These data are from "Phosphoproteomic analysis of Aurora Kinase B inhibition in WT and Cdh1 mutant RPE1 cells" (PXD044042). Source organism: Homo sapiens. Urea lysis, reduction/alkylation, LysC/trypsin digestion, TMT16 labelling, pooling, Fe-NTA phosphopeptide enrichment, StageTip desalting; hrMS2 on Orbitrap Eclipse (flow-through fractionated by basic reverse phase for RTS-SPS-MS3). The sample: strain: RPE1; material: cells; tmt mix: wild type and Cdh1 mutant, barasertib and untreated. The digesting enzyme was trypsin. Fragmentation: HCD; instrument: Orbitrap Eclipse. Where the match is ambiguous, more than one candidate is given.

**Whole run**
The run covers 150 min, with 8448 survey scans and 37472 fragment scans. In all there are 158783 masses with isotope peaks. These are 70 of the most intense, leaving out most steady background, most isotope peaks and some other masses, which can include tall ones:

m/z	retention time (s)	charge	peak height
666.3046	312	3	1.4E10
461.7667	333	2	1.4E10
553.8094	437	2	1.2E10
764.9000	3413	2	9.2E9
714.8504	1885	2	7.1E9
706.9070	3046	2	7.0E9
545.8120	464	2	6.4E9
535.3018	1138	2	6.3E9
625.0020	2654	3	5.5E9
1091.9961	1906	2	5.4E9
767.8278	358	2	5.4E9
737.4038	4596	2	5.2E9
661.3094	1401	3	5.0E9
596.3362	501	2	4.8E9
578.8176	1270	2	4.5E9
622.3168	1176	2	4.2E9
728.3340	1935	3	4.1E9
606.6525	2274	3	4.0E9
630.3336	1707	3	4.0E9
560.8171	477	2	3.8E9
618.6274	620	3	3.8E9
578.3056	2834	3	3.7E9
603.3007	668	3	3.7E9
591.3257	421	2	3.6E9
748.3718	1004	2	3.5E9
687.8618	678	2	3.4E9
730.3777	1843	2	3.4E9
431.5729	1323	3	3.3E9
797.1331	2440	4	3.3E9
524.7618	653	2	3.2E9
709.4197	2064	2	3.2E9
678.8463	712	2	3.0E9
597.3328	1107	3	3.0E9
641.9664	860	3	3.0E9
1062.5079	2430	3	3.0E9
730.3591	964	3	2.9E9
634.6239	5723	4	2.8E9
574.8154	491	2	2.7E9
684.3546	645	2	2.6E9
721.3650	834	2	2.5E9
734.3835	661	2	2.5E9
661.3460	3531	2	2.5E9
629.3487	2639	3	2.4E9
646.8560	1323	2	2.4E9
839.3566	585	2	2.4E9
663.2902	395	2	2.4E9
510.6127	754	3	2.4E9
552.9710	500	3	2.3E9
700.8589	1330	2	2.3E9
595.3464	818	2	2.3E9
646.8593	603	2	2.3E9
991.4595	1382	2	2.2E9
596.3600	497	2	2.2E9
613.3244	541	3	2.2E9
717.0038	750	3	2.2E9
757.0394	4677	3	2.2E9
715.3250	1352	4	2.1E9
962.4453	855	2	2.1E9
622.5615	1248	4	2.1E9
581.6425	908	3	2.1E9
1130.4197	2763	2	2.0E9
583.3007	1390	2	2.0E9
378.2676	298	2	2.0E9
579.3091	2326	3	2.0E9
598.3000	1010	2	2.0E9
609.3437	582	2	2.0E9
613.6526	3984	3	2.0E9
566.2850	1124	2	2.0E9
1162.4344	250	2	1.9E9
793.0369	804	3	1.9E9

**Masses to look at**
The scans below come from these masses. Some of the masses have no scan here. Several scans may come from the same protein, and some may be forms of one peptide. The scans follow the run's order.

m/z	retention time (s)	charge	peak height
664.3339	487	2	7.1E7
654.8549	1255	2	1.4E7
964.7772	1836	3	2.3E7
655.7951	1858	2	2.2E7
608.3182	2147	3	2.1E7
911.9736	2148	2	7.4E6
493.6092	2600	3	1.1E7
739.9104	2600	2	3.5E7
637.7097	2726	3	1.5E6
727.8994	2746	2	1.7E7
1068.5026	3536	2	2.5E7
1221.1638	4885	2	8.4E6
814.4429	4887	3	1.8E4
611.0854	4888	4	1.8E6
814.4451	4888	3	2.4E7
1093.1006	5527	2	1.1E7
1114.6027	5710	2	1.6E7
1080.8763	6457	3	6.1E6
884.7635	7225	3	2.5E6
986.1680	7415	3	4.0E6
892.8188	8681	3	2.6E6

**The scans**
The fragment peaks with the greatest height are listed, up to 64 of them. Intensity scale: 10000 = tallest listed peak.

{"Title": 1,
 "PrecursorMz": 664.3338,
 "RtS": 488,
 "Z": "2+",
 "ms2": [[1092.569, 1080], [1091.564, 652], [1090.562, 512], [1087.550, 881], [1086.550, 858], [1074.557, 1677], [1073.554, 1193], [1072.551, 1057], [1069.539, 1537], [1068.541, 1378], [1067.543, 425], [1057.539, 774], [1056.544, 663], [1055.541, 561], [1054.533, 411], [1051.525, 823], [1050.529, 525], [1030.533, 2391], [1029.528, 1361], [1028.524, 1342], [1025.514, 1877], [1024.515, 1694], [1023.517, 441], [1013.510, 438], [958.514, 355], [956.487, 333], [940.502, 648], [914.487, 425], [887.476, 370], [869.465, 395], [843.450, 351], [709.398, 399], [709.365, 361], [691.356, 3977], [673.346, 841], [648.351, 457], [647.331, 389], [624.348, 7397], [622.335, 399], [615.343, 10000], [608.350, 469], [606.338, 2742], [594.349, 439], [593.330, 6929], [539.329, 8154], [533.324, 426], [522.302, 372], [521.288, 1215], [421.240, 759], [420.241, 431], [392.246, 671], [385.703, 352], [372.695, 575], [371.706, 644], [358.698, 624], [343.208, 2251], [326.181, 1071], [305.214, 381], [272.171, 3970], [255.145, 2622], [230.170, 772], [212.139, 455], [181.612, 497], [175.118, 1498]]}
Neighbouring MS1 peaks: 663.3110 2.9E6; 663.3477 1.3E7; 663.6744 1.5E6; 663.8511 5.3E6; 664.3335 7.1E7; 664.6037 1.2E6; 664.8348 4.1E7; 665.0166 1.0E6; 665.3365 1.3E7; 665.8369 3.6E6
Assigned peaks:
ion	m/z
y1+	175.118
y2-NH3+	255.145
y2+	272.171
intact tag	305.214
y3-NH3+	326.181
y3+	343.208
b1+	392.246
b2+	521.288
y5-NH3+	522.302
y5+	539.329
y6-H3PO4+	608.350
prec-H3PO4++	615.343
b3+	622.335
b4-H3PO4+	691.356
y7-H3PO4+	709.398
b6-H3PO4+	887.476
b7-H3PO4+	958.514
Peptide: [+304.2071]-SETS[+79.9663]PVAPR (prob. 99%)

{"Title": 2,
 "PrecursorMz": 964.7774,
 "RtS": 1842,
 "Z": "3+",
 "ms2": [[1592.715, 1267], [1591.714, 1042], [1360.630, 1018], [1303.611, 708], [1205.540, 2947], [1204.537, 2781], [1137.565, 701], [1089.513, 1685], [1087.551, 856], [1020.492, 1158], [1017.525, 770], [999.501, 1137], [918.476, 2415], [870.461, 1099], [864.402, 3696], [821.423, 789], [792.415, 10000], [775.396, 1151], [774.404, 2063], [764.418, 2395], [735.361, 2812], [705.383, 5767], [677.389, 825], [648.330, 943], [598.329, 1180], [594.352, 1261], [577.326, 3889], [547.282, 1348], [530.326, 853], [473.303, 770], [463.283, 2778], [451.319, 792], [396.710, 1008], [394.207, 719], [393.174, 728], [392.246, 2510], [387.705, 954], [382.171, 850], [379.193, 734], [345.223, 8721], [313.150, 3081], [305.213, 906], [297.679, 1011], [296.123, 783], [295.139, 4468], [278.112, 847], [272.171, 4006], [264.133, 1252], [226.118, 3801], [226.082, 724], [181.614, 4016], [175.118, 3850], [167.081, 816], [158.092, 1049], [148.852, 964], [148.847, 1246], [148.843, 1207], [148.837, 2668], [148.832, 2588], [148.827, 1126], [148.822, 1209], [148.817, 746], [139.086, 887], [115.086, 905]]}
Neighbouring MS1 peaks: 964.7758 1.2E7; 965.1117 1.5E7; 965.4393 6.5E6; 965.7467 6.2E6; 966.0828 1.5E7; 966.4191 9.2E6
Assigned peaks:
ion	m/z
y1-NH3+	158.092
y1+	175.118
internal PQ	226.118
internal QSP-H2O	295.139
intact tag	305.213
internal QSP	313.150
y3+	345.223
b1+	392.246
b2+	463.283
y5+	547.282
b3+	577.326
y6+	648.330
a4+	677.389
b4+	705.383
y7+	735.361
a5+	764.418
b5-H2O+	774.404
b5+	792.415
y8+	864.402
b7+	1017.525
y10+	1020.492
y11-H3PO4+	1089.513
y12-H3PO4+	1204.537
y12-H3PO4+ iso1	1205.540
y13-H3PO4+	1303.611
y14-H3PO4+	1360.630
y17-H3PO4+	1591.714
y17-H3PO4+ iso1	1592.715
Peptide: [+304.2071]-SANQSPQSVGSSGVDS[+79.9663]GVESTSDGLR (prob. 99%)

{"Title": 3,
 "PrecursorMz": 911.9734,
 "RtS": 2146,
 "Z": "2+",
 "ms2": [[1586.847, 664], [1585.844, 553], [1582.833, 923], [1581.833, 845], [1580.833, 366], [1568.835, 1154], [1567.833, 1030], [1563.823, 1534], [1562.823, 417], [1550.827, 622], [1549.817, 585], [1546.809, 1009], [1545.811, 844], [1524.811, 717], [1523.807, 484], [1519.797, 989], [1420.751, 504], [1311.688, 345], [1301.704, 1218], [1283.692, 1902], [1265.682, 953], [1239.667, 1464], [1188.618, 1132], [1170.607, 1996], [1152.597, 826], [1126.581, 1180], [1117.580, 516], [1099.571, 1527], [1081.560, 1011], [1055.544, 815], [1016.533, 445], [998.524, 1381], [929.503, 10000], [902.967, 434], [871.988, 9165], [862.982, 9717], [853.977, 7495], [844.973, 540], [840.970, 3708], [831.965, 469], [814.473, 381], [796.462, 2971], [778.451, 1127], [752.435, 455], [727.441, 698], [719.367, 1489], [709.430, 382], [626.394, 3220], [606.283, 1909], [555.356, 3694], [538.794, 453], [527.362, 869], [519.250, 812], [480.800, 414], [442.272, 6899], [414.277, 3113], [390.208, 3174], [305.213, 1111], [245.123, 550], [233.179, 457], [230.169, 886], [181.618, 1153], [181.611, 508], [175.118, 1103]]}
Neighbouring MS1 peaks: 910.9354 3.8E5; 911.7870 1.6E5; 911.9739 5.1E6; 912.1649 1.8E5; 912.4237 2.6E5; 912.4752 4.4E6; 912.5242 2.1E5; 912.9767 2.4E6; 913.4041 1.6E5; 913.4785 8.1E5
Assigned peaks:
ion	m/z
y1+	175.118
y2-NH3+	245.123
intact tag	305.213
y4+	390.208
a1+	414.277
b1+	442.272
y5+	519.250
a2+	527.362
b2+	555.356
y6+	606.283
b3+	626.394
b4-H2O+	709.430
y7+	719.367
b4+	727.441
b5-H3PO4+	796.462
prec-H3PO4++	862.982
prec-H2O++	902.967
y9+	929.503
y10-H3PO4+	998.524
y11-H3PO4+	1099.571
y12-H3PO4+	1170.607
y13-H3PO4+	1283.692
Peptide: [+304.2071]-HLATS[+79.9663]PILSEGASR (prob. 99%)

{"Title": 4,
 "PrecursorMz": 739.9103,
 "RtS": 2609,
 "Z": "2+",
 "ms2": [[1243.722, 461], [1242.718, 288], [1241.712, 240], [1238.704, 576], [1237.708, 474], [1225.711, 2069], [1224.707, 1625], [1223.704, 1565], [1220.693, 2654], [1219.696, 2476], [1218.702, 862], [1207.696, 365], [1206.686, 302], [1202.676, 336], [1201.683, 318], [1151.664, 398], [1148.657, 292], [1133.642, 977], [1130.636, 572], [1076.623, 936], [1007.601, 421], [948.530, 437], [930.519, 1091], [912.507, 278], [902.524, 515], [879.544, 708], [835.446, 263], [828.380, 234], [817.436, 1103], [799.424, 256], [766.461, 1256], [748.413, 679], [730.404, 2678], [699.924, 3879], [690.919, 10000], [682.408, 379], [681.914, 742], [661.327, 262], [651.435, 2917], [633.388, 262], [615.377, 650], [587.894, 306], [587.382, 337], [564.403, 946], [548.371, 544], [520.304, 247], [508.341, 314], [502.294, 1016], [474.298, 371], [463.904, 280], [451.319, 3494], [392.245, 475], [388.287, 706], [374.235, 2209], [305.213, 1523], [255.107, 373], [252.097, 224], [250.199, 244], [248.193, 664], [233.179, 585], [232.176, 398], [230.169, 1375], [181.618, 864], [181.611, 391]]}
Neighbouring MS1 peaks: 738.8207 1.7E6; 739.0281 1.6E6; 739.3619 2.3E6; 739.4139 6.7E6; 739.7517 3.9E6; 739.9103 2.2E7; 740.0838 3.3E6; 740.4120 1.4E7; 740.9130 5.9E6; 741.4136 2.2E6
Assigned peaks:
ion	m/z
intact tag	305.213
y1+	451.319
b2-H3PO4+	502.294
y2+	564.403
b3-H3PO4+	615.377
y3+	651.435
prec-H3PO4++	690.919
b4-H3PO4+	730.404
y4+	766.461
b5-H3PO4+	817.436
b4+	828.380
y5+	879.544
b6-H3PO4+	930.519
y6+	1007.601
Peptide: [+304.2071]-S[+79.9663]QLDSLK[+304.2071] (prob. 99%)

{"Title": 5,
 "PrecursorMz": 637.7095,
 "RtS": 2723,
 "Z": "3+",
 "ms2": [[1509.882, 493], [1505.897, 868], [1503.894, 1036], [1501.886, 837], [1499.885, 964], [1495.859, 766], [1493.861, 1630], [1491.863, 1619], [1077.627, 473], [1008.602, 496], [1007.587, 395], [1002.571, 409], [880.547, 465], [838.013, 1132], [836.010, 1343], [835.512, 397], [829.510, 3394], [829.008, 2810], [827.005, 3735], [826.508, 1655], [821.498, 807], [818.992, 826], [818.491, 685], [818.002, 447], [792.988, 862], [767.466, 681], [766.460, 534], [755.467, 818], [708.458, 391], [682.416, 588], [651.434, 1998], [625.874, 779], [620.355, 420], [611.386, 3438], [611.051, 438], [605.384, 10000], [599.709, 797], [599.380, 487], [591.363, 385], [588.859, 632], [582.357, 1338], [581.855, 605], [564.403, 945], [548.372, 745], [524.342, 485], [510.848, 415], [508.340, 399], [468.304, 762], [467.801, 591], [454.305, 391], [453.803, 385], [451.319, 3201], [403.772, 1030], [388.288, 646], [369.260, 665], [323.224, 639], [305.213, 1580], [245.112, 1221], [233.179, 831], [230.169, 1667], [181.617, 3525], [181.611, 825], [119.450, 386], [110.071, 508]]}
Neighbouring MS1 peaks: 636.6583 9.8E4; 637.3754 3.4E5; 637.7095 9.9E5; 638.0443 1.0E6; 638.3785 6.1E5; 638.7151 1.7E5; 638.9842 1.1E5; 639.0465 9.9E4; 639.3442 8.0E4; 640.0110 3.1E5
Against scan 4, the neutral mass is about 432.30 Da heavier. Recurring here: that scan's y1+, y2+, y3+ and y4+.
Assigned peaks:
ion	m/z
intact tag	305.213
b1++	369.260
b2-H3PO4++	403.772
y1+	451.319
b3-H3PO4++	467.801
b4-H3PO4++	524.342
y2+	564.403
b5-H3PO4++	581.855
y3+	651.434
y4+	766.460
Peptide: [+304.2071]-K[+304.2071]S[+79.9663]QLDSLK[+304.2071] (prob. 90%)

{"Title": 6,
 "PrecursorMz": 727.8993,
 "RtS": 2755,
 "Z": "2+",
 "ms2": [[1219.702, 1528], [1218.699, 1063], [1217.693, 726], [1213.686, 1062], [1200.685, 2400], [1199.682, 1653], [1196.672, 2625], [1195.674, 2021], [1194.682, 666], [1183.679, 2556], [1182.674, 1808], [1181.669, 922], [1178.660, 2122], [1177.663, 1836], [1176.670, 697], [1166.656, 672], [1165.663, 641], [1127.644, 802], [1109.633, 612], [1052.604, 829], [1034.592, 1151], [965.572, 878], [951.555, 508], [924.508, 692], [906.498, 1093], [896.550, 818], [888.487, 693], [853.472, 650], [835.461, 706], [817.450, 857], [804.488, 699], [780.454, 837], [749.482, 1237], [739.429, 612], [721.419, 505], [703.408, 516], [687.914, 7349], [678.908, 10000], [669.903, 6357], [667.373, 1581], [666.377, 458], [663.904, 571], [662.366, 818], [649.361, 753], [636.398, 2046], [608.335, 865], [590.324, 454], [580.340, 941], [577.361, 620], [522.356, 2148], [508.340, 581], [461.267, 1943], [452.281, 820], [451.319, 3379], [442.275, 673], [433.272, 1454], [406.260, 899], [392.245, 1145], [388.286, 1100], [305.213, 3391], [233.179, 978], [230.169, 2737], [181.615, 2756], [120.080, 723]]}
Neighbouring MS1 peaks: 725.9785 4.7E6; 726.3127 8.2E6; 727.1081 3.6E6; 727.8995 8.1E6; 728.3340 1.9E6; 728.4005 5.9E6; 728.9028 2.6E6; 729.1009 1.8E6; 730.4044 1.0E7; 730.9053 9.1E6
Assigned peaks:
ion	m/z
imm F	120.080
intact tag	305.213
b1+	392.245
y1+	451.319
b2-H3PO4+	461.267
y2+	522.356
b3-H3PO4+	608.335
y3+	636.398
prec-H3PO4++	678.908
b4-H3PO4+	721.419
y4+	749.482
b5-H3PO4+	835.461
y5+	896.550
b6-H3PO4+	906.498
y6-H3PO4+	965.572
Peptide: [+304.2071]-SS[+79.9663]FLNAK[+304.2071] (prob. 99%)

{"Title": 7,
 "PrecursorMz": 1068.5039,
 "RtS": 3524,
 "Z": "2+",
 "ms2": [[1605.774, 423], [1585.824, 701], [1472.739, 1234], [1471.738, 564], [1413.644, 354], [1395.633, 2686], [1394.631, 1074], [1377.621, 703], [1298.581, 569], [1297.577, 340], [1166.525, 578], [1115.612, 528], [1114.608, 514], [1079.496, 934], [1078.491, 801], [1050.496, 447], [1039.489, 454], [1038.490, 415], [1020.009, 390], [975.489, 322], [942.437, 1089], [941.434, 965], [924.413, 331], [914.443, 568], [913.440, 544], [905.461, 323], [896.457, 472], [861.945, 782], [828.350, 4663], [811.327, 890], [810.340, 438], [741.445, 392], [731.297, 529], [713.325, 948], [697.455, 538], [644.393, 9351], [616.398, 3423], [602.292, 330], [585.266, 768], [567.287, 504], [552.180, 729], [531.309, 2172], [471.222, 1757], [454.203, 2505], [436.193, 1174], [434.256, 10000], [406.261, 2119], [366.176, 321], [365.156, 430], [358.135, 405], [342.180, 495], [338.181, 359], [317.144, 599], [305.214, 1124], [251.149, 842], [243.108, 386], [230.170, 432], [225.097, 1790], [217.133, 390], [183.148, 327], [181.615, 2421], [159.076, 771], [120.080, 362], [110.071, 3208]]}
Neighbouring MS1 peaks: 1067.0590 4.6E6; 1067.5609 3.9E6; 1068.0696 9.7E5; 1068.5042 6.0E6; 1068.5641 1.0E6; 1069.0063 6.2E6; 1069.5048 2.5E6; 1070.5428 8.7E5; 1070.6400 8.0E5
Assigned peaks:
ion	m/z
imm H	110.071
imm F	120.080
y2-H3PO4+	159.076
internal HS	225.097
internal NQ	243.108
internal IH	251.149
intact tag	305.214
y4-H3PO4+	317.144
internal IHS	338.181
internal PPF	342.180
internal NQD	358.135
internal DIH	366.176
a1+	406.261
b1+	434.256
y5-H3PO4+	454.203
internal PPFE	471.222
b2+	531.309
y5+	552.180
y6-H3PO4+	567.287
internal PPFEN	585.266
a3+	616.398
b3+	644.393
internal PPFENQ	713.325
internal PFENQD	731.297
b4+	741.445
y9-H3PO4+	924.413
b7+	1114.608
b7+ iso1	1115.612
y12-H3PO4+	1297.577
y13-H3PO4+	1394.631
b10+	1471.738
Peptide: [+304.2071]-EPLPPFENQDIHSAS[+79.9663]A (prob. 85%); else [+304.2071]-EPLPPFENQDIHS[+79.9663]ASA (prob. 10%)
These differ only in where the modification sits.

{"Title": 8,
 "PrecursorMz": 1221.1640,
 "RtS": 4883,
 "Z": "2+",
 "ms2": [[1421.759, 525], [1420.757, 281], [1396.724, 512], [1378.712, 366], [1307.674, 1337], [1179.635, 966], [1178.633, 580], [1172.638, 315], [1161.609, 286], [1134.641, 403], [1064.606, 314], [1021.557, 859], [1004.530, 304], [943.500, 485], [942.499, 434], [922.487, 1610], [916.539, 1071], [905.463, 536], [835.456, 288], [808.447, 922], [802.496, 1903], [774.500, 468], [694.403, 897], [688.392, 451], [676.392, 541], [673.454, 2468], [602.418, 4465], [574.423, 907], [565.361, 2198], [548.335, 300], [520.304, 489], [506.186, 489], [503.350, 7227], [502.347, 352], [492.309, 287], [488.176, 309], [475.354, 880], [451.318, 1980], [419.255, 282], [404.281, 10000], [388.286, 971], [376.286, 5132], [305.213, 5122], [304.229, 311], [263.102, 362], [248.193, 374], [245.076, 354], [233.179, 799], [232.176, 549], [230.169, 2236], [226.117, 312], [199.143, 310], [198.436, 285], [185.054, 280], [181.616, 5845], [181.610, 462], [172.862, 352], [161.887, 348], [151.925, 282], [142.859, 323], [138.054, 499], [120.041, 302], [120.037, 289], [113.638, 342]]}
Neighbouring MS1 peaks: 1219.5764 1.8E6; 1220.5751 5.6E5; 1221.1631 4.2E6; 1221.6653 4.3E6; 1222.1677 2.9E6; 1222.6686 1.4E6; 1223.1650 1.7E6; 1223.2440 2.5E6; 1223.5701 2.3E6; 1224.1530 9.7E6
Assigned peaks:
ion	m/z
internal VV	199.143
internal DE	245.076
internal FD	263.102
intact tag	305.213
a1+	376.286
b1+	404.281
y1+	451.318
a2+	475.354
b2+	503.350
internal ENFD	506.186
y2-NH3+	548.335
y2+	565.361
a3+	574.423
b3+	602.418
b4+	673.454
y3-H2O+	676.392
y3+	694.403
a5+	774.500
b5+	802.496
y4+	808.447
y5-NH3+	905.463
b6+	916.539
y5+	922.487
y6-NH3+	1004.530
y6+	1021.557
y7+	1134.641
b8-NH3+	1161.609
b8+	1178.633
b9+	1307.674
y9+	1378.712
b10+	1420.757
Peptide: [+304.2071]-VVVAENFDEIVNNENK[+304.2071] (prob. 99%)

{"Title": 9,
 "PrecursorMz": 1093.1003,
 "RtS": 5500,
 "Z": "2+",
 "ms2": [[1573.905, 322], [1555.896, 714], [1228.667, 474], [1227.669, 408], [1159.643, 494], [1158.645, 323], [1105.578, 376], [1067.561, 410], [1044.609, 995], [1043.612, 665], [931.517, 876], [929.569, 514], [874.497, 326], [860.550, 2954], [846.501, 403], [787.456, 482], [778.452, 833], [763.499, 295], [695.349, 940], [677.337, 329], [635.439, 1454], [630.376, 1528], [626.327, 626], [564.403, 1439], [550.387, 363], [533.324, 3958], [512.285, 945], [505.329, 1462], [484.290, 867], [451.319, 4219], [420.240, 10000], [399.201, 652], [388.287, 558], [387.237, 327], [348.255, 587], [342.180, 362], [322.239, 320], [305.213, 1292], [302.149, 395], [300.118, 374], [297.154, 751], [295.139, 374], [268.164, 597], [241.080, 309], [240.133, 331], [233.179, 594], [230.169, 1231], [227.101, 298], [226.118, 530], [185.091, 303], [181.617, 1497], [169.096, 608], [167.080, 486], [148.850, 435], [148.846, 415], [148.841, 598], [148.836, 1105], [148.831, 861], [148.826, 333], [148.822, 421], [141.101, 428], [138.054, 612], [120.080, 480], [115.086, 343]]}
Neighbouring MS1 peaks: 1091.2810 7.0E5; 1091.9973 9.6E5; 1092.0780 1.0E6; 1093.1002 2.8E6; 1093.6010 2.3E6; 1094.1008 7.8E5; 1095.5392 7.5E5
Assigned peaks:
ion	m/z
imm F	120.080
internal PQ	226.118
internal PQA	297.154
internal PFG	302.149
intact tag	305.213
internal PPF	342.180
internal PPFG	399.201
b1+	420.240
y1+	451.319
a2+	505.329
internal PPFGI	512.285
b2+	533.324
y2+	564.403
internal PPFGIN	626.327
b3+	630.376
y3+	635.439
y4+	763.499
a5+	846.501
y5+	860.550
b5+	874.497
y6-H3PO4+	929.569
b6+	931.517
y7-H3PO4+	1043.612
b7+	1044.609
b8+	1158.645
b9-H3PO4+	1227.669
b9-H3PO4+ iso1	1228.667
Peptide: [+304.2071]-DLPPFGINS[+79.9663]PQALK[+304.2071] (prob. 99%)

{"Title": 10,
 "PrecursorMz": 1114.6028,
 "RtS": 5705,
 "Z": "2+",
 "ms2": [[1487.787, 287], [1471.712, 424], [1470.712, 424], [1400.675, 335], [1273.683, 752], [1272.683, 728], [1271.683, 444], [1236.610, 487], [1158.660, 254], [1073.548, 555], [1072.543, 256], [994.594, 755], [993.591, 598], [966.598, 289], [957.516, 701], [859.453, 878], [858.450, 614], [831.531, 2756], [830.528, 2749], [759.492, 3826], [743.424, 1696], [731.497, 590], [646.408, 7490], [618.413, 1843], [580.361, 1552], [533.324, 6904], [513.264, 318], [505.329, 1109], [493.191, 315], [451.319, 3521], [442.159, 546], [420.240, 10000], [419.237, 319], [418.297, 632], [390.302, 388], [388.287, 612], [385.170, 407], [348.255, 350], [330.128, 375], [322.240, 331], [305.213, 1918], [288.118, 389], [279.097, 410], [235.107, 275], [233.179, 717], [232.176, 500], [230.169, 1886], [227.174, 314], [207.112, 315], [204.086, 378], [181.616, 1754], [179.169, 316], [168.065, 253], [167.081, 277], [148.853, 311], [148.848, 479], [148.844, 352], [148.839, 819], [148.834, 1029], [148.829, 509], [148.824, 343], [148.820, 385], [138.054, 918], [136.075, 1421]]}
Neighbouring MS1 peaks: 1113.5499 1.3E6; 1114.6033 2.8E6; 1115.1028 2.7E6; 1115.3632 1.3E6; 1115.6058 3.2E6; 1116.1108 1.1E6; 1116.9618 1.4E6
Assigned peaks:
ion	m/z
imm Y	136.075
internal AY-CO	207.112
internal LL	227.174
internal AY	235.107
internal YD	279.097
intact tag	305.213
internal DVD	330.128
b1+	420.240
internal YYD	442.159
y1+	451.319
internal YDVD	493.191
a2+	505.329
b2+	533.324
y2+	580.361
a3+	618.413
b3+	646.408
a4+	731.497
y3+	743.424
b4+	759.492
b5+	830.528
b5+ iso1	831.531
y4+	858.450
y5+	957.516
b6+	993.591
y6+	1072.543
b8+	1271.683
Peptide: [+304.2071]-DLLIAYYDVDYEK[+304.2071] (prob. 99%)

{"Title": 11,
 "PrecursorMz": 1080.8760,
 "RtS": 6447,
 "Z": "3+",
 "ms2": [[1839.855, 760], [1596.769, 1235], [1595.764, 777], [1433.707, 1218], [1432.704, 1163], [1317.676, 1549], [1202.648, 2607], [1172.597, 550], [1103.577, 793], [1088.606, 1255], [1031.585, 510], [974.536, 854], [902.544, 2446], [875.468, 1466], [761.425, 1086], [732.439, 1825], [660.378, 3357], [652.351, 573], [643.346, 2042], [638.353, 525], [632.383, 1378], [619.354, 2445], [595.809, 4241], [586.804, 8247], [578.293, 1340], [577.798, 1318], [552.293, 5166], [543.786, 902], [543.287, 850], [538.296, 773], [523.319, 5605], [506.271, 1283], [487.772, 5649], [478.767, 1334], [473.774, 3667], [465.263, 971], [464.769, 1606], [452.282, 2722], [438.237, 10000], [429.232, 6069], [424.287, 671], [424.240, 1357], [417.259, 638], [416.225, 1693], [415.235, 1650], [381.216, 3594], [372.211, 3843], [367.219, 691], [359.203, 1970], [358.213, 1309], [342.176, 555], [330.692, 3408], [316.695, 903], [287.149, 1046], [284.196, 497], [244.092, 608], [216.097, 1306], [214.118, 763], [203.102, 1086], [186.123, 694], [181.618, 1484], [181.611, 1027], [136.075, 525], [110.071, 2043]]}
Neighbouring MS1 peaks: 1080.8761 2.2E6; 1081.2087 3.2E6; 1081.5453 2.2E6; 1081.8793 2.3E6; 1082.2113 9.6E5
Assigned peaks:
ion	m/z
imm H	110.071
imm Y	136.075
internal NV-CO	186.123
y2+	203.102
internal NV	214.118
internal TN	216.097
internal NE	244.092
internal GII	284.196
b3++	330.692
y3-NH3+	342.176
y6-NH3++	358.213
y3+	359.203
b4-H2O++	372.211
b4++	381.216
internal LFR	417.259
a1+	424.287
b5-H2O++	429.232
b5++	438.237
b1+	452.282
b6-H2O++	478.767
b6++	487.772
y4+	506.271
b2+	523.319
b7-H2O++	543.287
b7-H2O++ iso1	543.786
b7++	552.293
b8-H2O++	586.804
b8++	595.809
y5+	619.354
a3+	632.383
b9-H2O++	643.346
b9++	652.351
b3+	660.378
y6+	732.439
b4+	761.425
b5+	875.468
y8+	902.544
b6+	974.536
y9+	1031.585
y10+	1088.606
b7+	1103.577
b8-H2O+	1172.597
y11+	1202.648
y12+	1317.676
y13+	1432.704
y13+ iso1	1433.707
y14+	1595.764
y14+ iso1	1596.769
Peptide: [+304.2071]-FAHTNVESLVNEYDDNGEGIILFRPS (prob. 99%)

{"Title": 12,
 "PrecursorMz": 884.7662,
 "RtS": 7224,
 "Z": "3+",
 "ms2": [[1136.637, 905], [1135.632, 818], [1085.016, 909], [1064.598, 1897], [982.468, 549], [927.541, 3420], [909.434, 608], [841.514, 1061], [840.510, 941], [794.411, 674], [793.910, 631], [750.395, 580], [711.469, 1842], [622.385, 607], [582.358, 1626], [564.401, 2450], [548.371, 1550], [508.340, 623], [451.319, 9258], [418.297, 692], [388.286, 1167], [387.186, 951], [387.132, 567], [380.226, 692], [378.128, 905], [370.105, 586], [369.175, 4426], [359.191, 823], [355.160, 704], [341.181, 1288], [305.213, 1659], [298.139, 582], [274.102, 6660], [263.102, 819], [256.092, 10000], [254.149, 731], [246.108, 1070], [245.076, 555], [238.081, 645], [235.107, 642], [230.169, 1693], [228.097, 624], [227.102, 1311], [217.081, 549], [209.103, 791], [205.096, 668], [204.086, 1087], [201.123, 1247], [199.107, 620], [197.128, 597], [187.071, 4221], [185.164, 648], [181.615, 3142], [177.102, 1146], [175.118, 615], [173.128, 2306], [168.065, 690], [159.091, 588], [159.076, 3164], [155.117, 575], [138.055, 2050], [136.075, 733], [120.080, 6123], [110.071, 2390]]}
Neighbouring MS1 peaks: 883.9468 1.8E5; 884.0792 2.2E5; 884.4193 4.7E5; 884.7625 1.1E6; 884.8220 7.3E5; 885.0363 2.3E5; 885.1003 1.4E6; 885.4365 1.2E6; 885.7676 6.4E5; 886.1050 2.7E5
Assigned peaks:
ion	m/z
imm H	110.071
imm F	120.080
a2+	159.076
internal SI-CO	173.128
internal GF-CO	177.102
b2+	187.071
internal SI	201.123
internal GF	205.096
internal AH	209.103
internal SE	217.081
internal SF	235.107
a3+	246.108
b3-H2O+	256.092
internal FD	263.102
b3+	274.102
intact tag	305.213
a4+	359.191
b4-H2O+	369.175
internal FDD	378.128
b4+	387.186
y1+	451.319
y2+	564.401
y3+	711.469
y4+	840.510
y5+	927.541
y6+	1064.598
y7+	1135.632
y7+ iso1	1136.637
Peptide: DASIVGFFDDSFSEAHSEFLK[+304.2071] (prob. 99%)

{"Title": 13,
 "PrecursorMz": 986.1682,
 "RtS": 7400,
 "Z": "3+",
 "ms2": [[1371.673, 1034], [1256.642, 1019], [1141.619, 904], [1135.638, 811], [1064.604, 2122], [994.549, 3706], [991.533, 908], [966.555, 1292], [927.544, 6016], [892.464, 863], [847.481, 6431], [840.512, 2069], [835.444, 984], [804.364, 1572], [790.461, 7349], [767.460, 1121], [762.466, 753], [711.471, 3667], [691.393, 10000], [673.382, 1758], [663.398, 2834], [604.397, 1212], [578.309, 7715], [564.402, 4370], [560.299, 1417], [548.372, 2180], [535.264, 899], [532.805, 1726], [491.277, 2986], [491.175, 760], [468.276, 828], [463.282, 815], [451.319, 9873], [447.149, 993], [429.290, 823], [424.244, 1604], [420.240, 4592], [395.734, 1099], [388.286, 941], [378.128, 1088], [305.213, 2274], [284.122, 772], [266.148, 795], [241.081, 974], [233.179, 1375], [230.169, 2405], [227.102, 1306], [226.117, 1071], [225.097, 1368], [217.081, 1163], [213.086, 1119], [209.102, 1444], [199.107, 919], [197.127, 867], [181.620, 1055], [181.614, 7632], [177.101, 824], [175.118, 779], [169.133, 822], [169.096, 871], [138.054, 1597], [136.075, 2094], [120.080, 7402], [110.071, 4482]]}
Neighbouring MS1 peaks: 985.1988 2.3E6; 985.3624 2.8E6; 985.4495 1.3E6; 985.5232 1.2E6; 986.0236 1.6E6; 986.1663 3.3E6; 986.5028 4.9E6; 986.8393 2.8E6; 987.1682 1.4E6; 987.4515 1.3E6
Compared with scan 12, this peptide measures about 304.21 Da heavier. The peaks in common include that scan's y1+, y2+, y3+, y4+, y5+, y6+ and y7+. Shifted by that mass: scan 12's b2+ to 491.277, b3+ to 578.309, b4+ to 691.393.
Assigned peaks:
ion	m/z
imm H	110.071
imm F	120.080
internal AH	209.102
internal SE	217.081
internal HS	225.097
intact tag	305.213
internal FDD	378.128
b1+	420.240
y1+	451.319
a2+	463.282
b2+	491.277
y6++	532.805
b3-H2O+	560.299
y2+	564.402
b3+	578.309
a4+	663.398
b4-H2O+	673.382
b4+	691.393
y3+	711.471
a5+	762.466
b5+	790.461
y4+	840.512
b6+	847.481
y5+	927.544
a7+	966.555
b7+	994.549
y6+	1064.604
y7+	1135.638
b8+	1141.619
b9+	1256.642
b10+	1371.673
Peptide: [+304.2071]-DASIVGFFDDSFSEAHSEFLK[+304.2071] (prob. 99%)

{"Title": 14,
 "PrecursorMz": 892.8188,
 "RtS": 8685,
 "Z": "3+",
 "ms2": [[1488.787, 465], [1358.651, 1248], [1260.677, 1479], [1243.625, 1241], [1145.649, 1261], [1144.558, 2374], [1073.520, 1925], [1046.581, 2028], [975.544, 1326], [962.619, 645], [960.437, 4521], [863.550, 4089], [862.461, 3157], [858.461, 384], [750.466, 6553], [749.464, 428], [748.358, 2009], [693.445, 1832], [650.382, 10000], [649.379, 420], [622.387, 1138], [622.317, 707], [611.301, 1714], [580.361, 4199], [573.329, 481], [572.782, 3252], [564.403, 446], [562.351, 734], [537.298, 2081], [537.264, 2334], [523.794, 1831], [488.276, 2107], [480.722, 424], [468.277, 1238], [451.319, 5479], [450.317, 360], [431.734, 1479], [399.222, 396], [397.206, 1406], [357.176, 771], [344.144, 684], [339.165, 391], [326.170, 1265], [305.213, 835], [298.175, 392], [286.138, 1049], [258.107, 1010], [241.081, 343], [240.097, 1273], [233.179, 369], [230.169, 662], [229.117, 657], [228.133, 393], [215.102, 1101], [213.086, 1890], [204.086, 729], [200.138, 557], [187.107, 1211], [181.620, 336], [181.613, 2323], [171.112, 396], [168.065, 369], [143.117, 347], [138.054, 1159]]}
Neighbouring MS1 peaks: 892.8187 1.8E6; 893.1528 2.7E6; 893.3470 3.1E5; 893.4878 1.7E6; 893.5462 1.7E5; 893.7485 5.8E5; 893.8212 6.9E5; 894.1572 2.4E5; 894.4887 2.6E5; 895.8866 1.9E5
Assigned peaks:
ion	m/z
internal AV-CO	143.117
internal AV	171.112
internal VD-CO	187.107
internal QV-CO	200.138
internal PD	213.086
internal VD	215.102
internal QV	228.133
internal DL	229.117
internal EQ-H2O	240.097
internal EQ	258.107
internal AVD	286.138
intact tag	305.213
internal IPD	326.170
internal VEQ-H2O	339.165
internal DVE	344.144
internal VEQ	357.176
internal PDLA	397.206
internal DLAV	399.222
y1+	451.319
b1+	468.277
b2-H3PO4+	537.298
y2-H2O+	562.351
y2+	580.361
internal PDLAVD	611.301
b3-H3PO4+	650.382
y3+	693.445
b3+	748.358
y4+	750.466
b5-H3PO4+	862.461
y5+	863.550
b5+	960.437
y6+	962.619
b6-H3PO4+	975.544
b7-H3PO4+	1046.581
b6+	1073.520
b7+	1144.558
b8-H3PO4+	1145.649
b8+	1243.625
b9-H3PO4+	1260.677
b9+	1358.651
b11-H3PO4+	1488.787
Peptide: [+304.2071]-YS[+79.9663]IPDLAVDVEQVIGLEK[+304.2071] (prob. 99%)

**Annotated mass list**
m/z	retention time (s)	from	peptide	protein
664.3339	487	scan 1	[+304.2071]-SETS[+79.9663]PVAPR	RAPGEF2
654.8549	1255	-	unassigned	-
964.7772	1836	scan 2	[+304.2071]-SANQSPQSVGSSGVDS[+79.9663]GVESTSDGLR	LPIN1
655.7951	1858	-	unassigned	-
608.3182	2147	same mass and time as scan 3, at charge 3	[+304.2071]-HLATS[+79.9663]PILSEGASR	LPIN1
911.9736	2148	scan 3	[+304.2071]-HLATS[+79.9663]PILSEGASR	LPIN1
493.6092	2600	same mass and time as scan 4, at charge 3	[+304.2071]-S[+79.9663]QLDSLK[+304.2071]	LPIN1
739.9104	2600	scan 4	[+304.2071]-S[+79.9663]QLDSLK[+304.2071]	LPIN1
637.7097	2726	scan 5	[+304.2071]-K[+304.2071]S[+79.9663]QLDSLK[+304.2071]	LPIN1
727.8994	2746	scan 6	[+304.2071]-SS[+79.9663]FLNAK[+304.2071]	RAPGEF2
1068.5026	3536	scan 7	[+304.2071]-EPLPPFENQDIHSAS[+79.9663]A (site uncertain)	LPIN1
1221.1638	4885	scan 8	[+304.2071]-VVVAENFDEIVNNENK[+304.2071]	PDIA3
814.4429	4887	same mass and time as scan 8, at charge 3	[+304.2071]-VVVAENFDEIVNNENK[+304.2071]	PDIA3
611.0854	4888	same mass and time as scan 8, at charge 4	[+304.2071]-VVVAENFDEIVNNENK[+304.2071]	PDIA3
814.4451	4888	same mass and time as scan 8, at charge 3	[+304.2071]-VVVAENFDEIVNNENK[+304.2071]	PDIA3
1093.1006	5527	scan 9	[+304.2071]-DLPPFGINS[+79.9663]PQALK[+304.2071]	RAPGEF2
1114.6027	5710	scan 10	[+304.2071]-DLLIAYYDVDYEK[+304.2071]	PDIA3
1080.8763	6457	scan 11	[+304.2071]-FAHTNVESLVNEYDDNGEGIILFRPS	PDIA3
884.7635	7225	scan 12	DASIVGFFDDSFSEAHSEFLK[+304.2071]	PDIA3
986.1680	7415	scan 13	[+304.2071]-DASIVGFFDDSFSEAHSEFLK[+304.2071]	PDIA3
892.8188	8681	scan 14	[+304.2071]-YS[+79.9663]IPDLAVDVEQVIGLEK[+304.2071]	RAPGEF2

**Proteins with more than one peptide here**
- Scans 1, 6, 9 and 14: 4 peptides of Rap guanine nucleotide exchange factor 2 (RAPGEF2, Q9Y4G8). These scans cover residues 500-517, 959-965, 1019-1027 and 1072-1085 of its 1499 residues.
- Scans 2, 3, 4, 5 and 7: 5 peptides of Phosphatidate phosphatase LPIN1 (LPIN1, Q14693). These scans cover residues 102-115, 161-168, 434-459 and 875-890 of its 890 residues.
- Scans 8, 10, 11, 12 and 13: 4 peptides of Protein disulfide-isomerase A3 (PDIA3, P30101). These scans cover residues 153-173, 184-209, 259-271 and 380-395 of its 505 residues.